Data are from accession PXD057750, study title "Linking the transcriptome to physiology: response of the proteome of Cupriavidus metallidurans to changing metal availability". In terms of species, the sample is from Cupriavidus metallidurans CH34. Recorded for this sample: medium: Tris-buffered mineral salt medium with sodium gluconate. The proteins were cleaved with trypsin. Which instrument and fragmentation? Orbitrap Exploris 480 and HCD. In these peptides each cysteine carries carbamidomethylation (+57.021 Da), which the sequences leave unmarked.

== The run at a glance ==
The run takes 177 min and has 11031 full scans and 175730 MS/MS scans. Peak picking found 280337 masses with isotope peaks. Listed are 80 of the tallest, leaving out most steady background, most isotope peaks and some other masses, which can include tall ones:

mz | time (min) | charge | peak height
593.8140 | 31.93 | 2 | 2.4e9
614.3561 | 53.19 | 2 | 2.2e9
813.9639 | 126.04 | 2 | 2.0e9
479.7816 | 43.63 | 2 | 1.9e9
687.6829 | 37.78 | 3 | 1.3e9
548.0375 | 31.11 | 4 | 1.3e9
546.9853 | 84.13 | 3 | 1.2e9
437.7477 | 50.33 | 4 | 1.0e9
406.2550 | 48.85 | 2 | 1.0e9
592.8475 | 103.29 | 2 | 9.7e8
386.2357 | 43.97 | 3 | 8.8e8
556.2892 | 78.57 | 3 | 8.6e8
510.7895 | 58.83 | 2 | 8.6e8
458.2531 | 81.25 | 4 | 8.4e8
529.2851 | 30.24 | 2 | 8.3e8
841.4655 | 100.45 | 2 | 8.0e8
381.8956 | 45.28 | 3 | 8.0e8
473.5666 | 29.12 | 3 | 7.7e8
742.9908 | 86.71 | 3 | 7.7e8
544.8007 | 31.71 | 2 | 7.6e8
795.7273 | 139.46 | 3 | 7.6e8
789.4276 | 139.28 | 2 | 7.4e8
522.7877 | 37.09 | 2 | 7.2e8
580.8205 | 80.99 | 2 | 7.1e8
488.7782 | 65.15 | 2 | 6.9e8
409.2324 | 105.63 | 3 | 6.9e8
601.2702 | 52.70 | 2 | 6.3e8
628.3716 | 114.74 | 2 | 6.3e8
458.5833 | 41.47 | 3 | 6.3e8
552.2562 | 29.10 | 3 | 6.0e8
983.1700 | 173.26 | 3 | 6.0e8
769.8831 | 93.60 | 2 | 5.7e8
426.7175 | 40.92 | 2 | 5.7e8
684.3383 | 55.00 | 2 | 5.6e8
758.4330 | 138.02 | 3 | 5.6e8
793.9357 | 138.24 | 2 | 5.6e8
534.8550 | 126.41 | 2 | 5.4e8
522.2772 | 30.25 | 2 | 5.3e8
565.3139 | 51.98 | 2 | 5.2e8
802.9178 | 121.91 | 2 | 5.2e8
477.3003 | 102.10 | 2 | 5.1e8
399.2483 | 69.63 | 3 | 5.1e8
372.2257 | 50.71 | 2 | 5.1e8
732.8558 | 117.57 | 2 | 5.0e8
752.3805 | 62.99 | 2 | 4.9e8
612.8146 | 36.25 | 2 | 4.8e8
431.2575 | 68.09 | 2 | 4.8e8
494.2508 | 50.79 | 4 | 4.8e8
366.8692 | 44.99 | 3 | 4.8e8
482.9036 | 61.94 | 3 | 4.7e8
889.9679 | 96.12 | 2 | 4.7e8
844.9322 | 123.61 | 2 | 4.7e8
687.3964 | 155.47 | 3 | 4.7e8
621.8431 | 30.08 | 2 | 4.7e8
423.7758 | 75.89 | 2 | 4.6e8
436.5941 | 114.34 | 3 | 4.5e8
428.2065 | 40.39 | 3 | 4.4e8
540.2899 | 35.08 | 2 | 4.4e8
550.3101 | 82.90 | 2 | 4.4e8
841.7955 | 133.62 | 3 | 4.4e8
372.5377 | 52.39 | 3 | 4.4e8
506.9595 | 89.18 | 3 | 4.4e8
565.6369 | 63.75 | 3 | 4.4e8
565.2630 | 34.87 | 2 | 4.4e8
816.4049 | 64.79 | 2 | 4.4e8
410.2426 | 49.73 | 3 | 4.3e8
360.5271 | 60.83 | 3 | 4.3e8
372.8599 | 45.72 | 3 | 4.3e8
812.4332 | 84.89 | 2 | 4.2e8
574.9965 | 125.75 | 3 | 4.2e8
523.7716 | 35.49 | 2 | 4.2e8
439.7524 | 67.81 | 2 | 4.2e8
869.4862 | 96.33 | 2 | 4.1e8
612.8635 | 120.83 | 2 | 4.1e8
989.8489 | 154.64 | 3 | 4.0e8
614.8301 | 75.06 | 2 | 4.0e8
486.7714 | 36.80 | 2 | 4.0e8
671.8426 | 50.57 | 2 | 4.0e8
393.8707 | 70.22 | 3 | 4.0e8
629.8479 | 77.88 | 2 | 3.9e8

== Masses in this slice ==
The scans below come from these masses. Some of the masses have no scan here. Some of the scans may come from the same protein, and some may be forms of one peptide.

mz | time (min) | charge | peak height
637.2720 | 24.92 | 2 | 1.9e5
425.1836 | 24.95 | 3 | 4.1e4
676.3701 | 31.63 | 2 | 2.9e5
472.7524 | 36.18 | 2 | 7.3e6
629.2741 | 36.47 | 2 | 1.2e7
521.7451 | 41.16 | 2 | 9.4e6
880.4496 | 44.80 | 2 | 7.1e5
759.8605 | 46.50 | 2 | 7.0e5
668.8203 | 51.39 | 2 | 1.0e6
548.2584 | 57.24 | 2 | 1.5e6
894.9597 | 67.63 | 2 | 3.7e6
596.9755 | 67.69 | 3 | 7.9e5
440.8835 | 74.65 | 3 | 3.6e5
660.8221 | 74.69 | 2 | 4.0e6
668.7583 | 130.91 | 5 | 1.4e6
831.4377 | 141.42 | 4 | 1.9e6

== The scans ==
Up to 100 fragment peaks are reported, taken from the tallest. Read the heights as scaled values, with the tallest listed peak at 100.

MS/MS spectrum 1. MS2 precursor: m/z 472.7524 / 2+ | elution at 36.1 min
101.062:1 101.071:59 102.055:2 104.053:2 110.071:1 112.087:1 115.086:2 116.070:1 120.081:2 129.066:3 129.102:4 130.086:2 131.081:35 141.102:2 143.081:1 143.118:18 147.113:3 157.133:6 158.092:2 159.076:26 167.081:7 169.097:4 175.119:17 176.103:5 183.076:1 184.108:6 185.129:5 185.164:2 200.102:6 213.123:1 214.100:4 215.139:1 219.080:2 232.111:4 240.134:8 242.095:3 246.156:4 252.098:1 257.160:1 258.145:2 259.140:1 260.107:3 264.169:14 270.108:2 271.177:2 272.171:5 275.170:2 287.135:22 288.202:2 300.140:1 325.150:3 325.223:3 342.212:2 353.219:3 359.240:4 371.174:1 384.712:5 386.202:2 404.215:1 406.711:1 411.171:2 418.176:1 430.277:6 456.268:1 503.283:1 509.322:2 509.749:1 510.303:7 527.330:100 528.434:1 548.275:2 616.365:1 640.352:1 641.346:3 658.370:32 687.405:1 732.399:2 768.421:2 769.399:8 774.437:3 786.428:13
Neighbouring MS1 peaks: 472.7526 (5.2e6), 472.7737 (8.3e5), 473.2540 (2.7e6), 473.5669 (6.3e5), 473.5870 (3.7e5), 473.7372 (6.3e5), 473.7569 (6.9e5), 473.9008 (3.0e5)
Assigned peaks: y(1) 175.12, y(2) 288.20, y(3) 359.24, y(4) 430.28, y(5) 527.33, y(5) 2+ 264.17, y(6) 658.37, y(7) 786.43, b(2) 159.08, b(3) 287.14, b(4) 418.18, y(1)-NH3 158.09, y(2)-NH3 271.18, y(3)-NH3 342.21, y(5)-NH3 510.30, y(6)-NH3 641.35, y(7)-NH3 769.40, b(3)-NH3 270.11, a(2) 131.08, a(3) 259.14, internal-AA-CO 115.09, internal-PA-CO 141.10, internal-AA 143.08, internal-AI-CO 157.13, internal-PA 169.10, internal-AI 185.13, internal-AQ 200.10, internal-QM-CO 232.11, internal-PAA 240.13, internal-QM 260.11, internal-MPA 300.14, internal-PAAI 353.22, internal-MPAA 371.17, immonium Q 101.07, immonium M 104.05, immonium R-NH3 112.09
Shortlist:
  SAQMPAAIR (almost certain)
Protein: TRAP-type C4-dicarboxylate transport system, periplasmic component (Rmet_4846, Q1LDR8)

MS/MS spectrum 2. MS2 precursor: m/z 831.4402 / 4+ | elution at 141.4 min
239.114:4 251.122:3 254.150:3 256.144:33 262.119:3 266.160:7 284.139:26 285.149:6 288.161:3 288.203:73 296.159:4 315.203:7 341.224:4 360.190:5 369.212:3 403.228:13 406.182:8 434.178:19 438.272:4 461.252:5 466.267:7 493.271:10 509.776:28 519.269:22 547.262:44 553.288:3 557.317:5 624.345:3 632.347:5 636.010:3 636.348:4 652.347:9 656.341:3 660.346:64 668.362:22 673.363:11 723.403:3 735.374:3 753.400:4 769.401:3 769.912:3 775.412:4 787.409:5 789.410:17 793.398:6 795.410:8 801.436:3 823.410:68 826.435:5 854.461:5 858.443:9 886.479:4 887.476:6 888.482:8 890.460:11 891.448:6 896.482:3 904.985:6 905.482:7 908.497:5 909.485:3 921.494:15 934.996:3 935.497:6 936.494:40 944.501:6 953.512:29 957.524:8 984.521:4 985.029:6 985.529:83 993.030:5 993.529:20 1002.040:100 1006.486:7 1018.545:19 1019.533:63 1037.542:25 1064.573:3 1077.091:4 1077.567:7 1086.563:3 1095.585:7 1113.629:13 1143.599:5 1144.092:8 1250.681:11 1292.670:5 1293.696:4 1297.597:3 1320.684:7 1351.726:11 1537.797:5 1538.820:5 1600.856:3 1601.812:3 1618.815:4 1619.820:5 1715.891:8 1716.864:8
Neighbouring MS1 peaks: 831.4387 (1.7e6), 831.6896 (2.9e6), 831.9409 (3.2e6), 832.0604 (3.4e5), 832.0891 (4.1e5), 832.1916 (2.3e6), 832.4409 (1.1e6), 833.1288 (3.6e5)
Assigned peaks: y(2) 288.20, y(3) 403.23, y(7) 789.41, y(8) 888.48, y(9) 985.53, y(9) 2+ 493.27, y(10) 1113.63, y(10) 2+ 557.32, y(11) 1250.68, y(12) 1351.73, y(13) 1537.80, y(13) 2+ 769.40, y(15) 2+ 854.46, y(16) 2+ 904.99, y(17) 2+ 953.51, y(17) 3+ 636.01, y(18) 2+ 1002.04, y(18) 3+ 668.36, y(20) 2+ 1143.60, b(4) 434.18, b(5) 547.26, b(6) 660.35, b(7) 823.41, b(8) 936.49, b(9) 1037.54, b(9) 2+ 519.27, b(11) 1320.68, y(4)-NH3 2+ 251.12, y(16)-NH3 2+ 896.48, y(17)-H2O 2+ 944.50, y(18)-H2O 2+ 993.03, y(18)-NH3 2+ 993.53, y(19)-NH3 2+ 1086.56, b(9)-H2O 1019.53, a(4) 406.18, a(6) 632.35, a(7) 795.41, a(8) 908.50, a(11) 1292.67, internal-TH 239.11, internal-PVG 254.15, internal-PW-CO 256.14, internal-HK 266.16, internal-PW 284.14, internal-PPT 296.16, internal-PTGL 369.21, internal-PPTGL 466.27, internal-WTHK 553.29, internal-PPTGLW 652.35, internal-PTGLWT 656.34, y(17) 3+ iso1 636.35, y(16) 2+ iso1 905.48, y(20) 2+ iso1 1144.09
Shortlist:
  [-17.0265]-QGQHLLYITPWPPTGLWTHKPVGTLDDLR (almost certain)
Protein: TRAP-type C4-dicarboxylate transport system, periplasmic component (Rmet_4846, Q1LDR8)

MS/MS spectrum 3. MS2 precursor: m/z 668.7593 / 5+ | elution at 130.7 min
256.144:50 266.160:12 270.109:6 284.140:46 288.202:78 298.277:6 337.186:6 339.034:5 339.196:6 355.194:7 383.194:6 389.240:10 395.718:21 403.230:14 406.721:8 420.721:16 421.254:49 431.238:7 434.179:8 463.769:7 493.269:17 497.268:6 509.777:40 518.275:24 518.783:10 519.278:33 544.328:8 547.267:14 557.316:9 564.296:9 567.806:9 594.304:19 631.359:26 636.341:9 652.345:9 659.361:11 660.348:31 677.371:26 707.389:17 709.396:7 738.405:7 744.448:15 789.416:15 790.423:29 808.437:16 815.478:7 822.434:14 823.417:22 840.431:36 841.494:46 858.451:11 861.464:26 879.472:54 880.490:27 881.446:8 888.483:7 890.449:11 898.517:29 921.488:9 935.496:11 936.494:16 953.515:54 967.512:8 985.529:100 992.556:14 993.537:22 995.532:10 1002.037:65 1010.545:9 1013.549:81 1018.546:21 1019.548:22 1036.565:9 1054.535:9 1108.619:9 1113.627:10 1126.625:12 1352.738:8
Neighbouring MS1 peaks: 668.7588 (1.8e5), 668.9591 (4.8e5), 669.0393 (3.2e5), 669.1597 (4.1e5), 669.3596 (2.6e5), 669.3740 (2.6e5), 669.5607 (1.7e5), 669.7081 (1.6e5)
Against scan 2, the neutral mass is about 17.03 Da heavier. Shared peaks include scan 2's y(3), y(7), y(8), y(9), y(9) 2+, y(10), y(10) 2+ and y(18) 2+. Moved by the same mass: that scan's b(6) to 677.37, b(7) to 840.43, b(8) to 953.52.
Assigned peaks: y(2) 288.20, y(3) 403.23, y(7) 789.42, y(8) 888.48, y(9) 985.53, y(9) 2+ 493.27, y(10) 1113.63, y(10) 2+ 557.32, y(18) 2+ 1002.04, b(6) 677.37, b(7) 840.43, b(7) 2+ 420.72, b(8) 953.52, y(9)-H2O 967.51, b(4)-NH3 434.18, b(5)-NH3 547.27, b(6)-H2O 659.36, b(6)-NH3 660.35, b(7)-H2O 822.43, b(7)-NH3 823.42, b(8)-NH3 936.49, b(9)-H2O 1036.57, b(9)-H2O 2+ 518.78, b(9)-NH3 2+ 519.28, b(10)-NH3 2+ 567.81, internal-PW-CO 256.14, internal-HK 266.16, internal-PW 284.14, internal-PVGT 355.19, internal-PPTGLW 652.35
Shortlist:
  QGQHLLYITPWPPTGLWTHKPVGTLDDLR (highly likely)
Protein: TRAP-type C4-dicarboxylate transport system, periplasmic component (Rmet_4846, Q1LDR8)
Probable second peptide in the scan: M[+15.9949]VPHLITALNGPLLELEK (3+, m/z 668.71): y(3) 389.24, b(5) 594.30, b(6) 707.39, y(6) 744.45, b(7) 808.44, b(8) 879.47, b(9) 992.56

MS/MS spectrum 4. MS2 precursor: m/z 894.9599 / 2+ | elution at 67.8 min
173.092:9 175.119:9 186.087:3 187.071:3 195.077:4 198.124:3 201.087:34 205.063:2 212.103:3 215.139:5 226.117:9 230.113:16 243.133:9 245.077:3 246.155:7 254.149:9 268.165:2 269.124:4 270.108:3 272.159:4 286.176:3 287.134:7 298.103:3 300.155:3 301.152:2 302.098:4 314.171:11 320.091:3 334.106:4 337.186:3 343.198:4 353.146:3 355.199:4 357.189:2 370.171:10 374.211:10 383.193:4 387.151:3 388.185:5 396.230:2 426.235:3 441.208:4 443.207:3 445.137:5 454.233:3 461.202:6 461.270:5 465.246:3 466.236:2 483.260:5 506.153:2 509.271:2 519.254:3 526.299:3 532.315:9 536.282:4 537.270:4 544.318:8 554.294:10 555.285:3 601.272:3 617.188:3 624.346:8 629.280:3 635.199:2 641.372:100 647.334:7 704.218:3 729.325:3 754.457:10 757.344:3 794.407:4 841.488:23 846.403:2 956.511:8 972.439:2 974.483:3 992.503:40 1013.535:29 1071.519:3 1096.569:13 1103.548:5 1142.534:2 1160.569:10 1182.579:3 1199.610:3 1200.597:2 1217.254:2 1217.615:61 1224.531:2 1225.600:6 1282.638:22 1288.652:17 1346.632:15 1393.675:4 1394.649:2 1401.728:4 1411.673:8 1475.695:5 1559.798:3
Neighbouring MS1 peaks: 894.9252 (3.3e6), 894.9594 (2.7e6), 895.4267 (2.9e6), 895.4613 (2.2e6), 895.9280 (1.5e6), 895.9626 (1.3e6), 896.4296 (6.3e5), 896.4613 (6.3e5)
Assigned peaks: y(5) 461.27, y(7) 647.33, y(8) 794.41, y(10) 992.50, y(12) 1217.62, y(13) 1288.65, y(14) 1401.73, y(16) 1559.80, b(2) 230.11, b(3) 287.13, b(4) 388.19, y(3)-NH3 286.18, y(10)-H2O 974.48, y(12)-H2O 1199.61, y(12)-NH3 1200.60, b(2)-H2O 212.10, b(3)-H2O 269.12, b(3)-NH3 270.11, b(4)-H2O 370.17, b(5)-H2O 483.26, b(6)-H2O 554.29, internal-GTL-H2O 254.15, internal-GTL 272.16, internal-GTLA 343.20, internal-PTFD 461.20
Shortlist:
  TQGTLAPQPTFDASAGVK (almost certain)
Protein: TRAP-type C4-dicarboxylate transport system, periplasmic component (Rmet_4846, Q1LDR8)
Probable second peptide in the scan: AEIEGEM[+15.9949]GDSLPGLQAR (2+, m/z 894.92): y(1) 175.12, b(2) 201.09, y(2) 246.16, b(3) 314.17, y(3) 374.21, y(5) 544.32, b(6) 629.28, y(6) 641.37, y(7) 754.46, y(8) 841.49, y(9) 956.51, y(10) 1013.54, y(11) 1160.57, y(13) 1346.63

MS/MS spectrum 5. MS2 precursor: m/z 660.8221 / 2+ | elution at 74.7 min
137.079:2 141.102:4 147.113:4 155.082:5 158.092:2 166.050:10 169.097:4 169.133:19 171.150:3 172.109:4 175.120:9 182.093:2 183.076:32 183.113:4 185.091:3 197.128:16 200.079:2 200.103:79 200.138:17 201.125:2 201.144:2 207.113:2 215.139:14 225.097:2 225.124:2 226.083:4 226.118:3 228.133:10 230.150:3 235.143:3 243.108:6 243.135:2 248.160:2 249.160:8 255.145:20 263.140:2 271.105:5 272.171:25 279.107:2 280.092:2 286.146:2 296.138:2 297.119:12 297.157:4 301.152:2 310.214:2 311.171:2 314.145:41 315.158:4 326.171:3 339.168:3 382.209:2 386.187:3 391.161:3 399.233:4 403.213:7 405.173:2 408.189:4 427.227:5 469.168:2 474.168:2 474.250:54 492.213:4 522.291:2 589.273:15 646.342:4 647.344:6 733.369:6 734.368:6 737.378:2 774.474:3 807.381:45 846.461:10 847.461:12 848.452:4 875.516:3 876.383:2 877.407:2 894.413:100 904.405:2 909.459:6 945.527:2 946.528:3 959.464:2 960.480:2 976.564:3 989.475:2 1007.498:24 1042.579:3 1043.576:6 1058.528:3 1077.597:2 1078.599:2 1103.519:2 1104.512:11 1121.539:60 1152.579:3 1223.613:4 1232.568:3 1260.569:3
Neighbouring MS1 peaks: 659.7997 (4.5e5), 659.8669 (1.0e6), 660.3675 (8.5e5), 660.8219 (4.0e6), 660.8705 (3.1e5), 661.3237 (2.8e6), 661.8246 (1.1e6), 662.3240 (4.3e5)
Assigned peaks: y(1) 175.12, y(2) 272.17, y(3) 403.21, y(4) 474.25, y(5) 589.27, y(7) 807.38, y(8) 894.41, y(9) 1007.50, y(10) 1121.54, b(2) 200.10, b(3) 314.15, b(4) 427.23, y(1)-NH3 158.09, y(2)-NH3 255.15, y(3)-NH3 386.19, y(10)-H2O 1103.52, y(10)-NH3 1104.51, y(11)-NH3 1232.57, b(2)-H2O 182.09, b(2)-NH3 183.08, b(3)-H2O 296.14, b(3)-NH3 297.12, a(2) 172.11, a(4) 399.23, internal-LS-H2O 183.11, internal-NL-CO 200.14, internal-LS 201.13, internal-NL 228.13, internal-QN 243.11, internal-FADA 405.17, internal-NL-CO iso1 201.14
Shortlist:
  AQNLSFADAMPR (almost certain)
Protein: TRAP-type C4-dicarboxylate transport system, periplasmic component (Rmet_4846, Q1LDR8)

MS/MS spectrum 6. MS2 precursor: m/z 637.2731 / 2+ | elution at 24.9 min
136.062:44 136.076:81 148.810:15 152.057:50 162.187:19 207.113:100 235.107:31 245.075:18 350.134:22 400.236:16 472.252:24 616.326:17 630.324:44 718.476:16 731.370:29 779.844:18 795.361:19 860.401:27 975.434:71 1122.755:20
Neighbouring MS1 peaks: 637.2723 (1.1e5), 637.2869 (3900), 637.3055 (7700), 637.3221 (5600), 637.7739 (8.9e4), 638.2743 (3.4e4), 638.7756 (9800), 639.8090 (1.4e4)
Assigned peaks: y(7) 795.36, b(2) 235.11, b(3) 350.13, y(4)-CH4SO 472.25, y(6)-CH4SO 630.32, y(7)-CH4SO 731.37, y(9)-CH4SO 975.43, a(2) 207.11, immonium Y 136.08
Shortlist:
  AYDETSADVM[+15.9949]R (highly likely)
Protein: TRAP-type C4-dicarboxylate transport system, periplasmic component (Rmet_4846, Q1LDR8)

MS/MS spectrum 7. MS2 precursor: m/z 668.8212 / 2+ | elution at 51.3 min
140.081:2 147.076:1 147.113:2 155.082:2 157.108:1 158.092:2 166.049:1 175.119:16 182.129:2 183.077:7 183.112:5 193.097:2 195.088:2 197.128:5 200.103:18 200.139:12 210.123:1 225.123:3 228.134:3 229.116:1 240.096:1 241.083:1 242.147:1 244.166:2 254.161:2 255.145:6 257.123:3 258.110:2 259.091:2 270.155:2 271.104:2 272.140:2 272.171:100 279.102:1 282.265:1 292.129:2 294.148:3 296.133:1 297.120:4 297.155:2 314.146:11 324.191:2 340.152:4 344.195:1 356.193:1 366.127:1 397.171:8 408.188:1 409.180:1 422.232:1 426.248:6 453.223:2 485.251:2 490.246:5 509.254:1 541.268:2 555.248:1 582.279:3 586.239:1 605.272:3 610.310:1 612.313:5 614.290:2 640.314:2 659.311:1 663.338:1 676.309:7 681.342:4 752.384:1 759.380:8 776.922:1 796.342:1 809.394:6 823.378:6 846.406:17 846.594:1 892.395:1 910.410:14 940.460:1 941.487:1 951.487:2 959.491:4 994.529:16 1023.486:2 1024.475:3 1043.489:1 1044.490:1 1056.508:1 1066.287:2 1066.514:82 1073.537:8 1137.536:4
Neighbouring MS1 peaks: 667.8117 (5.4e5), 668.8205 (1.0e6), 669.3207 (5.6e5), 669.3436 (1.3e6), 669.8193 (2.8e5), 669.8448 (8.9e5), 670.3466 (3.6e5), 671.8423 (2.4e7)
Against scan 5, the neutral mass is about 16.00 Da heavier. Shared peaks include scan 5's b(2), b(3), y(1) and y(2). Moved by the same mass: scan 5's y(4) to 490.25, y(5) to 605.27, y(7) to 823.38, y(8) to 910.41, y(9) to 1023.49.
Assigned peaks: y(1) 175.12, y(2) 272.17, y(4) 490.25, y(5) 605.27, y(6) 676.31, y(7) 823.38, y(8) 910.41, y(9) 1023.49, y(10) 1137.54, b(2) 200.10, b(3) 314.15, y(1)-H2O 157.11, y(1)-NH3 158.09, y(2)-H2O 254.16, y(2)-NH3 255.15, y(4)-CH4SO 426.25, y(6)-CH4SO 612.31, y(7)-CH4SO 759.38, y(8)-CH4SO 846.41, y(8)-H2O 892.40, y(9)-CH4SO 959.49, y(10)-CH4SO 1073.54, b(2)-NH3 183.08, b(3)-H2O 296.13, b(3)-NH3 297.12, internal-NL-CO 200.14, internal-NL 228.13, internal-ADA 258.11, internal-QNL 356.19
Shortlist:
  AQNLSFADAM[+15.9949]PR (almost certain)
Protein: TRAP-type C4-dicarboxylate transport system, periplasmic component (Rmet_4846, Q1LDR8)

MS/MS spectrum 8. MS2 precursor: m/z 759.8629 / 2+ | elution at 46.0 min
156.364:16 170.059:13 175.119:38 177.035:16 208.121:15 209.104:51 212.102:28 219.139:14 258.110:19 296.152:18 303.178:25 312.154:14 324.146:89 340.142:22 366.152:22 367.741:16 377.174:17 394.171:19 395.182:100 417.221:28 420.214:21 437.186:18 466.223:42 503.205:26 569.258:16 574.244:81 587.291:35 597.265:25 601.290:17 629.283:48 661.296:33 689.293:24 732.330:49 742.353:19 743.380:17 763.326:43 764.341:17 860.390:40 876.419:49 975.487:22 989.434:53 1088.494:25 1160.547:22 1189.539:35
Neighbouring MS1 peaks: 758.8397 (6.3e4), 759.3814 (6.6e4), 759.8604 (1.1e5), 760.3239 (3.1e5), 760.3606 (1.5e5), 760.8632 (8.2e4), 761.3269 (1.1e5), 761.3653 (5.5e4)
Assigned peaks: y(1) 175.12, y(3) 303.18, y(5) 417.22, y(9) 763.33, y(10) 876.42, y(11) 975.49
Shortlist:
  DGSVNAVLSSGDGGAGR (highly likely)
Protein: TRAP-type C4-dicarboxylate transport system, periplasmic component (Rmet_4846, Q1LDR8)

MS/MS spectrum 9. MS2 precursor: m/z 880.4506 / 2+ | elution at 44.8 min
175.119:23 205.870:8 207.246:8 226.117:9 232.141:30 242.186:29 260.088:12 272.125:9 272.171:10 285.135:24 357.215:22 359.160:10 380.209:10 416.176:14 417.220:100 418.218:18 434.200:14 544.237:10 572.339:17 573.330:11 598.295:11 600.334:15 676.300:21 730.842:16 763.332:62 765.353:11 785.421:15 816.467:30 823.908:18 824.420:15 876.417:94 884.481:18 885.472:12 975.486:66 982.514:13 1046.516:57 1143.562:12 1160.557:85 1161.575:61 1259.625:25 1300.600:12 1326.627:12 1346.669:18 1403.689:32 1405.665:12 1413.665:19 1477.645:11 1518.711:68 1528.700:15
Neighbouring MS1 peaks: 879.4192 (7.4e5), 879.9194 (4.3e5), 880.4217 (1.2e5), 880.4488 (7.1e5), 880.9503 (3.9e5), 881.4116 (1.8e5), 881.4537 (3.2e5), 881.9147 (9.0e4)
Against scan 8, this peptide measures about 241.18 Da heavier. The peaks in common include scan 8's y(1), y(5), y(9), y(10) and y(11).
Assigned peaks: y(1) 175.12, y(2) 232.14, y(5) 417.22, y(8) 676.30, y(9) 763.33, y(10) 876.42, y(11) 975.49, y(12) 1046.52, y(13) 1160.56, y(14) 1259.63, y(15) 1346.67, y(16) 1403.69, y(17) 1518.71, y(18) 2+ 823.91, b(2) 242.19, b(3) 357.22, b(6) 600.33, b(8) 785.42, b(9) 884.48, a(6) 572.34, internal-DGS 260.09
Shortlist:
  LKDGSVNAVLSSGDGGAGR (almost certain)
Protein: TRAP-type C4-dicarboxylate transport system, periplasmic component (Rmet_4846, Q1LDR8)

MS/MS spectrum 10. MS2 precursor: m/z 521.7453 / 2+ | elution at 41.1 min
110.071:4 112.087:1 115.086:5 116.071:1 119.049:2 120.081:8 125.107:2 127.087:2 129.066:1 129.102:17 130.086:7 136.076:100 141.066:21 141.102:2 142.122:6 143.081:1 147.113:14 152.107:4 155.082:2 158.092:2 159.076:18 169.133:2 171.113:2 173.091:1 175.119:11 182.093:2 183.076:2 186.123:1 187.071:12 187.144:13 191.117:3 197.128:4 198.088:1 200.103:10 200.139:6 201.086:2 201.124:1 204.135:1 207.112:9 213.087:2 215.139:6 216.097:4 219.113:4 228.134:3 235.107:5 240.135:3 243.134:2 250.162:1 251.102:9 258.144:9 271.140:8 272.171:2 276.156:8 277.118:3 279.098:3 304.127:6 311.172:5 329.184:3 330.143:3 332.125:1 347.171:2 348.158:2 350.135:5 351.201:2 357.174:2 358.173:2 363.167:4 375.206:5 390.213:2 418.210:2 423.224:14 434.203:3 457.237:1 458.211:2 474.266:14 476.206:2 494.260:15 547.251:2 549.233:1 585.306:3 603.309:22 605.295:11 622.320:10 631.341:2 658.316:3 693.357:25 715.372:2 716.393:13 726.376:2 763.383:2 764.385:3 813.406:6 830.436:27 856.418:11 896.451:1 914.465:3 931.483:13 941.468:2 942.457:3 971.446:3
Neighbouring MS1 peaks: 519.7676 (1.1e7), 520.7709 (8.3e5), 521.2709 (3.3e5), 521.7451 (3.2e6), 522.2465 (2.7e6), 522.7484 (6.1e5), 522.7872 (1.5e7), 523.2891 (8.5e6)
Assigned peaks: y(1) 147.11, y(2) 276.16, y(3) 423.22, y(4) 494.26, y(5) 622.32, y(6) 693.36, y(7) 856.42, y(8) 971.45, b(2) 187.07, b(3) 350.14, b(5) 549.23, y(1)-H2O 129.10, y(1)-NH3 130.09, y(2)-H2O 258.14, y(5)-NH3 605.30, b(3)-H2O 332.13, a(2) 159.08, internal-AF-CO 191.12, internal-AQ 200.10, internal-YA-CO 207.11, internal-AF 219.11, internal-YA 235.11, internal-DY-CO 251.10, internal-AQA 271.14, internal-FE 277.12, internal-DY 279.10, internal-AFE-H2O 330.14, internal-QAF 347.17, internal-AFE 348.16, internal-YAQ 363.17, internal-AQAF 418.21, internal-YAQA 434.20, immonium F 120.08, immonium Y 136.08
Shortlist:
  ADYAQAFEK (almost certain)
Protein: TRAP-type C4-dicarboxylate transport system, periplasmic component (Rmet_4846, Q1LDR8)

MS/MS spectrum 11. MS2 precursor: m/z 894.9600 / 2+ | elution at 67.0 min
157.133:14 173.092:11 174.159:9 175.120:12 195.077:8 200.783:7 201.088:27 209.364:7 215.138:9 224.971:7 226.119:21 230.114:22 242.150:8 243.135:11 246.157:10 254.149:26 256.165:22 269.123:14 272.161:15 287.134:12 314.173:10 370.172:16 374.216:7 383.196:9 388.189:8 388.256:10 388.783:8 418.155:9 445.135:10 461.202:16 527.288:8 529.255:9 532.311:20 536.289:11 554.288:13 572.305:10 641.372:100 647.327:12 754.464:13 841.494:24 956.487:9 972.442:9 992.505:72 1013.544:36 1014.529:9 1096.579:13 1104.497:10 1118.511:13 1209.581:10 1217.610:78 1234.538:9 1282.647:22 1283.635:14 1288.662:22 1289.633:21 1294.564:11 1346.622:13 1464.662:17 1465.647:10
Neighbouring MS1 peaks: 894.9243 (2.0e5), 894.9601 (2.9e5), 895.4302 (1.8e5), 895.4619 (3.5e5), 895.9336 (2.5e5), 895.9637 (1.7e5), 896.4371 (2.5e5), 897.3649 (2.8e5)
The same precursor as scan 4. The peaks in common include scan 4's b(2), b(3), b(4), y(7), y(10), y(12) and y(13).
Assigned peaks: y(6) 532.31, y(7) 647.33, y(10) 992.51, y(12) 1217.61, y(13) 1288.66, b(2) 230.11, b(3) 287.13, b(4) 388.19, b(6) 572.31, b(3)-H2O 269.12, b(4)-H2O 370.17, b(6)-H2O 554.29, internal-GTL-H2O 254.15, internal-GTL 272.16, internal-PTFD 461.20
Shortlist:
  TQGTLAPQPTFDASAGVK (highly likely)
Protein: TRAP-type C4-dicarboxylate transport system, periplasmic component (Rmet_4846, Q1LDR8)
Probable second peptide in the scan: AEIEGEM[+15.9949]GDSLPGLQAR (2+, m/z 894.93): y(1) 175.12, b(2) 201.09, y(2) 246.16, b(3) 314.17, y(3) 374.22, y(6) 641.37, y(8) 841.49, y(10) 1013.54

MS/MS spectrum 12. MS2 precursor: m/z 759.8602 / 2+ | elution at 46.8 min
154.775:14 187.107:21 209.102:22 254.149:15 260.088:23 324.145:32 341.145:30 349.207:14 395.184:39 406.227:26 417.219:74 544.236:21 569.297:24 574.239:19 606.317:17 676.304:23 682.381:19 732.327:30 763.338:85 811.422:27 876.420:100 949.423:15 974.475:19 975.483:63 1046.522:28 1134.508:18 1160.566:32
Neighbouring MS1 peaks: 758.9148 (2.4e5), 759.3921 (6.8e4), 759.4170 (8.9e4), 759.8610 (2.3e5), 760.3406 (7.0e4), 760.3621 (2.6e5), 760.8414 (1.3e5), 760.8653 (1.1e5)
Same precursor as scan 8. The peaks in common include scan 8's y(5), y(9), y(10) and y(11).
Assigned peaks: y(5) 417.22, y(8) 676.30, y(9) 763.34, y(10) 876.42, y(11) 975.48, y(12) 1046.52, y(13) 1160.57, b(3) 260.09, b(6) 544.24, b(4)-H2O 341.15, internal-SV 187.11
Shortlist:
  DGSVNAVLSSGDGGAGR (almost certain)
Protein: TRAP-type C4-dicarboxylate transport system, periplasmic component (Rmet_4846, Q1LDR8)
Probable second peptide in the scan: VDGNCYEIYGTTK (2+, m/z 760.34): y(3) 349.21, y(4) 406.23, y(5) 569.30, y(6) 682.38, y(7) 811.42, y(9) 1134.51

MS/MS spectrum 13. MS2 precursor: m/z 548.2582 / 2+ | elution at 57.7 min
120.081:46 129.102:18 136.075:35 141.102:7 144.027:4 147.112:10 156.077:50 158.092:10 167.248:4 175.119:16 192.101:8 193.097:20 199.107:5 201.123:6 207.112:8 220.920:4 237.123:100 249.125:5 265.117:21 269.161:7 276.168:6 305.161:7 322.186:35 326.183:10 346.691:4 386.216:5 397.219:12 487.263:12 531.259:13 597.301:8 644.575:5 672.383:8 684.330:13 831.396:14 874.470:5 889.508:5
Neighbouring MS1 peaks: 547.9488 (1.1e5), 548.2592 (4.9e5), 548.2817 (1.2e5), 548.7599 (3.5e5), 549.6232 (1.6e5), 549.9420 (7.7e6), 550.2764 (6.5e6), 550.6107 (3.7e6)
Assigned peaks: y(1) 156.08, y(2) 269.16, y(3) 326.18, y(4) 397.22, y(6) 597.30, y(7) 684.33, y(8) 831.40, b(2) 265.12, a(2) 237.12, immonium F 120.08, immonium Y 136.08
Shortlist:
  TYFSAEAGLH (almost certain)
Protein: TRAP-type C4-dicarboxylate transport system, periplasmic component (Rmet_4846, Q1LDR8)

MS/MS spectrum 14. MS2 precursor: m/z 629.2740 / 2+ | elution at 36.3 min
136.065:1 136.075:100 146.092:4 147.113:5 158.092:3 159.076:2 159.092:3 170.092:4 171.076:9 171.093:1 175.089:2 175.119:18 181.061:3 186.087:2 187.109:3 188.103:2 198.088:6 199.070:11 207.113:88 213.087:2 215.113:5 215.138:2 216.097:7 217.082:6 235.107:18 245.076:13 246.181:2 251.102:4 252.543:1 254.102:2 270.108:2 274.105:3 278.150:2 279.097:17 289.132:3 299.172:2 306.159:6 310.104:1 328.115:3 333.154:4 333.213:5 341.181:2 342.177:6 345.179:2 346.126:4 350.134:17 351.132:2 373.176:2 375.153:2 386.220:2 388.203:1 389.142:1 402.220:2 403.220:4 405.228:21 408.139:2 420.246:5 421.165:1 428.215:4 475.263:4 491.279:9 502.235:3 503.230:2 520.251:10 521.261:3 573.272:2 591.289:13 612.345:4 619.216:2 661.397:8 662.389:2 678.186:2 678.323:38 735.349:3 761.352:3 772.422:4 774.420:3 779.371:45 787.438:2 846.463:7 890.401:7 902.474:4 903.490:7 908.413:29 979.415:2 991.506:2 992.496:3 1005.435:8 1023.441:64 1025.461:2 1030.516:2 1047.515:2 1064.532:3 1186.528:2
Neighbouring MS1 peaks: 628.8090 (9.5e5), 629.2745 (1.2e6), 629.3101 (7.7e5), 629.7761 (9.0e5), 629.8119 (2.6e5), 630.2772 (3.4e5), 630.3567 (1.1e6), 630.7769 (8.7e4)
Relative to scan 6, the neutral mass is about 16.00 Da lighter. Recurring here: that scan's b(2) and b(3). Moved by the same mass: scan 6's y(7) to 779.37.
Assigned peaks: y(1) 175.12, y(2) 306.16, y(3) 405.23, y(4) 520.25, y(5) 591.29, y(6) 678.32, y(7) 779.37, y(8) 908.41, y(9) 1023.44, b(2) 235.11, b(3) 350.13, y(1)-NH3 158.09, y(2)-NH3 289.13, y(3)-NH3 388.20, y(4)-NH3 503.23, y(8)-H2O 890.40, y(9)-H2O 1005.44, a(2) 207.11, internal-SA 159.08, internal-DE-CO 217.08, internal-DE 245.08, internal-YD-CO 251.10, internal-SAD 274.11, internal-YD 279.10, internal-DET-H2O 328.12, internal-DET 346.13, internal-TSAD 375.15, internal-YDE 408.14, immonium Y 136.08
Shortlist:
  AYDETSADVMR (almost certain)
Protein: TRAP-type C4-dicarboxylate transport system, periplasmic component (Rmet_4846, Q1LDR8)

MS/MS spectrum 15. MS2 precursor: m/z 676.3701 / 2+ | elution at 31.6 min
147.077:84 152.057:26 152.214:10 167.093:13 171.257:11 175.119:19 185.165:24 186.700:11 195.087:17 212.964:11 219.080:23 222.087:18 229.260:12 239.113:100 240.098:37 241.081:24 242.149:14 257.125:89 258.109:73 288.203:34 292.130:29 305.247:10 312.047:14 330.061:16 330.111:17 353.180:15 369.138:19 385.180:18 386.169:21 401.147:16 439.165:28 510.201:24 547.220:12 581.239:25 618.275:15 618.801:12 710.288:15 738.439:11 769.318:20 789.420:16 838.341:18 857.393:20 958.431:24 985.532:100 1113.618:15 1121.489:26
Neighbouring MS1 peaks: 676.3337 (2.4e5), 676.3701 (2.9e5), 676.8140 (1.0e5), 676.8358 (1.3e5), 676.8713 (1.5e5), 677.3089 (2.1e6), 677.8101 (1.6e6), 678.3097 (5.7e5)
Compared with scan 3, this peptide measures about 1988.03 Da lighter. Recurring here: scan 3's y(2), y(9) and y(10).
Assigned peaks: y(1) 175.12, y(2) 288.20, y(9) 985.53, y(10) 1113.62, b(2) 239.11
Shortlist:
  THKPVGTLDDLR (highly likely)
Protein: TRAP-type C4-dicarboxylate transport system, periplasmic component (Rmet_4846, Q1LDR8)

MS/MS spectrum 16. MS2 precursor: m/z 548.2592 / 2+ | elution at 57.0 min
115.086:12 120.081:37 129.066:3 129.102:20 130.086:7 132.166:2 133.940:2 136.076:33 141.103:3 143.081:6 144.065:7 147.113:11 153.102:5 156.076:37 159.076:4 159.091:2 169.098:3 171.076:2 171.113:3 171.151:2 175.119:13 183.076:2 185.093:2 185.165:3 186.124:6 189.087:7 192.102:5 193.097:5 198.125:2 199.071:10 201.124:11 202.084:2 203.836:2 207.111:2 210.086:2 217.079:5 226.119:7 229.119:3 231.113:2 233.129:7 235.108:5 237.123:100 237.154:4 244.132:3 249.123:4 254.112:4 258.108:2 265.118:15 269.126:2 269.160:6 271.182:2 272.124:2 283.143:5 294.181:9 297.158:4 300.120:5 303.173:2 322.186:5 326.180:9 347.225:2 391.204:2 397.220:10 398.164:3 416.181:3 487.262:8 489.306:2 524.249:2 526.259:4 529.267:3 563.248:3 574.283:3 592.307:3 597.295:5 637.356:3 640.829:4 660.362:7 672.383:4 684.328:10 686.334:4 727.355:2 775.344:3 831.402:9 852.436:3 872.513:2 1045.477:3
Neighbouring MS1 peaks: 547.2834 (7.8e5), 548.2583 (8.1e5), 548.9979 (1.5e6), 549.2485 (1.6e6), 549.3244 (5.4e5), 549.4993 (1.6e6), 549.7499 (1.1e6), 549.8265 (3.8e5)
Same precursor as scan 13. Shared peaks include scan 13's b(2), y(1), y(2), y(3), y(4), y(6), y(7) and y(8).
Assigned peaks: y(1) 156.08, y(2) 269.16, y(3) 326.18, y(4) 397.22, y(5) 526.26, y(6) 597.30, y(7) 684.33, y(8) 831.40, b(2) 265.12, a(2) 237.12, internal-AG 129.07, internal-SA 159.08, internal-GL 171.11, internal-FS-CO 207.11, internal-FS 235.11, internal-AEA-H2O 254.11, internal-EAG 258.11, internal-AEA 272.12, immonium F 120.08, immonium Y 136.08
Shortlist:
  TYFSAEAGLH (almost certain)
Protein: TRAP-type C4-dicarboxylate transport system, periplasmic component (Rmet_4846, Q1LDR8)

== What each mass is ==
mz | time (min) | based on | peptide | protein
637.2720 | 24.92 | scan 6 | AYDETSADVM[+15.9949]R | TRAP-type C4-dicarboxylate transport system, periplasmic component (Q1LDR8)
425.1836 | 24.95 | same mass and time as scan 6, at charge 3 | AYDETSADVM[+15.9949]R | TRAP-type C4-dicarboxylate transport system, periplasmic component (Q1LDR8)
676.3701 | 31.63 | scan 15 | THKPVGTLDDLR | TRAP-type C4-dicarboxylate transport system, periplasmic component (Q1LDR8)
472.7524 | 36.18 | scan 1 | SAQMPAAIR | TRAP-type C4-dicarboxylate transport system, periplasmic component (Q1LDR8)
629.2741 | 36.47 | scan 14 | AYDETSADVMR | TRAP-type C4-dicarboxylate transport system, periplasmic component (Q1LDR8)
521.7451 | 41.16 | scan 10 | ADYAQAFEK | TRAP-type C4-dicarboxylate transport system, periplasmic component (Q1LDR8)
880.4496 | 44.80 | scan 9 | LKDGSVNAVLSSGDGGAGR | TRAP-type C4-dicarboxylate transport system, periplasmic component (Q1LDR8)
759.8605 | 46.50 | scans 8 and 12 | DGSVNAVLSSGDGGAGR | TRAP-type C4-dicarboxylate transport system, periplasmic component (Q1LDR8)
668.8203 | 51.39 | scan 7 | AQNLSFADAM[+15.9949]PR | TRAP-type C4-dicarboxylate transport system, periplasmic component (Q1LDR8)
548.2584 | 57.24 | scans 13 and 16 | TYFSAEAGLH | TRAP-type C4-dicarboxylate transport system, periplasmic component (Q1LDR8)
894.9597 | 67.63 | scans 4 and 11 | TQGTLAPQPTFDASAGVK | TRAP-type C4-dicarboxylate transport system, periplasmic component (Q1LDR8)
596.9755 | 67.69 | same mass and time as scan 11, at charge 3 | TQGTLAPQPTFDASAGVK | TRAP-type C4-dicarboxylate transport system, periplasmic component (Q1LDR8)
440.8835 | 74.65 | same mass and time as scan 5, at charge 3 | AQNLSFADAMPR | TRAP-type C4-dicarboxylate transport system, periplasmic component (Q1LDR8)
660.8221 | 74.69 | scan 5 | AQNLSFADAMPR | TRAP-type C4-dicarboxylate transport system, periplasmic component (Q1LDR8)
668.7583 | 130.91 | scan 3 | QGQHLLYITPWPPTGLWTHKPVGTLDDLR | TRAP-type C4-dicarboxylate transport system, periplasmic component (Q1LDR8)
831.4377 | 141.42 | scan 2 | [-17.0265]-QGQHLLYITPWPPTGLWTHKPVGTLDDLR | TRAP-type C4-dicarboxylate transport system, periplasmic component (Q1LDR8)

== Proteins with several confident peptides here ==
- Scans 1, 2, 3, 4, 5, 6, 7, 8, 9, 10, 11, 12, 13, 14, 15 and 16: 10 peptides of TRAP-type C4-dicarboxylate transport system, periplasmic component (Rmet_4846, Q1LDR8). These scans cover residues 73-99, 144-181, 187-197, 203-233 and 342-351 of its 351 residues.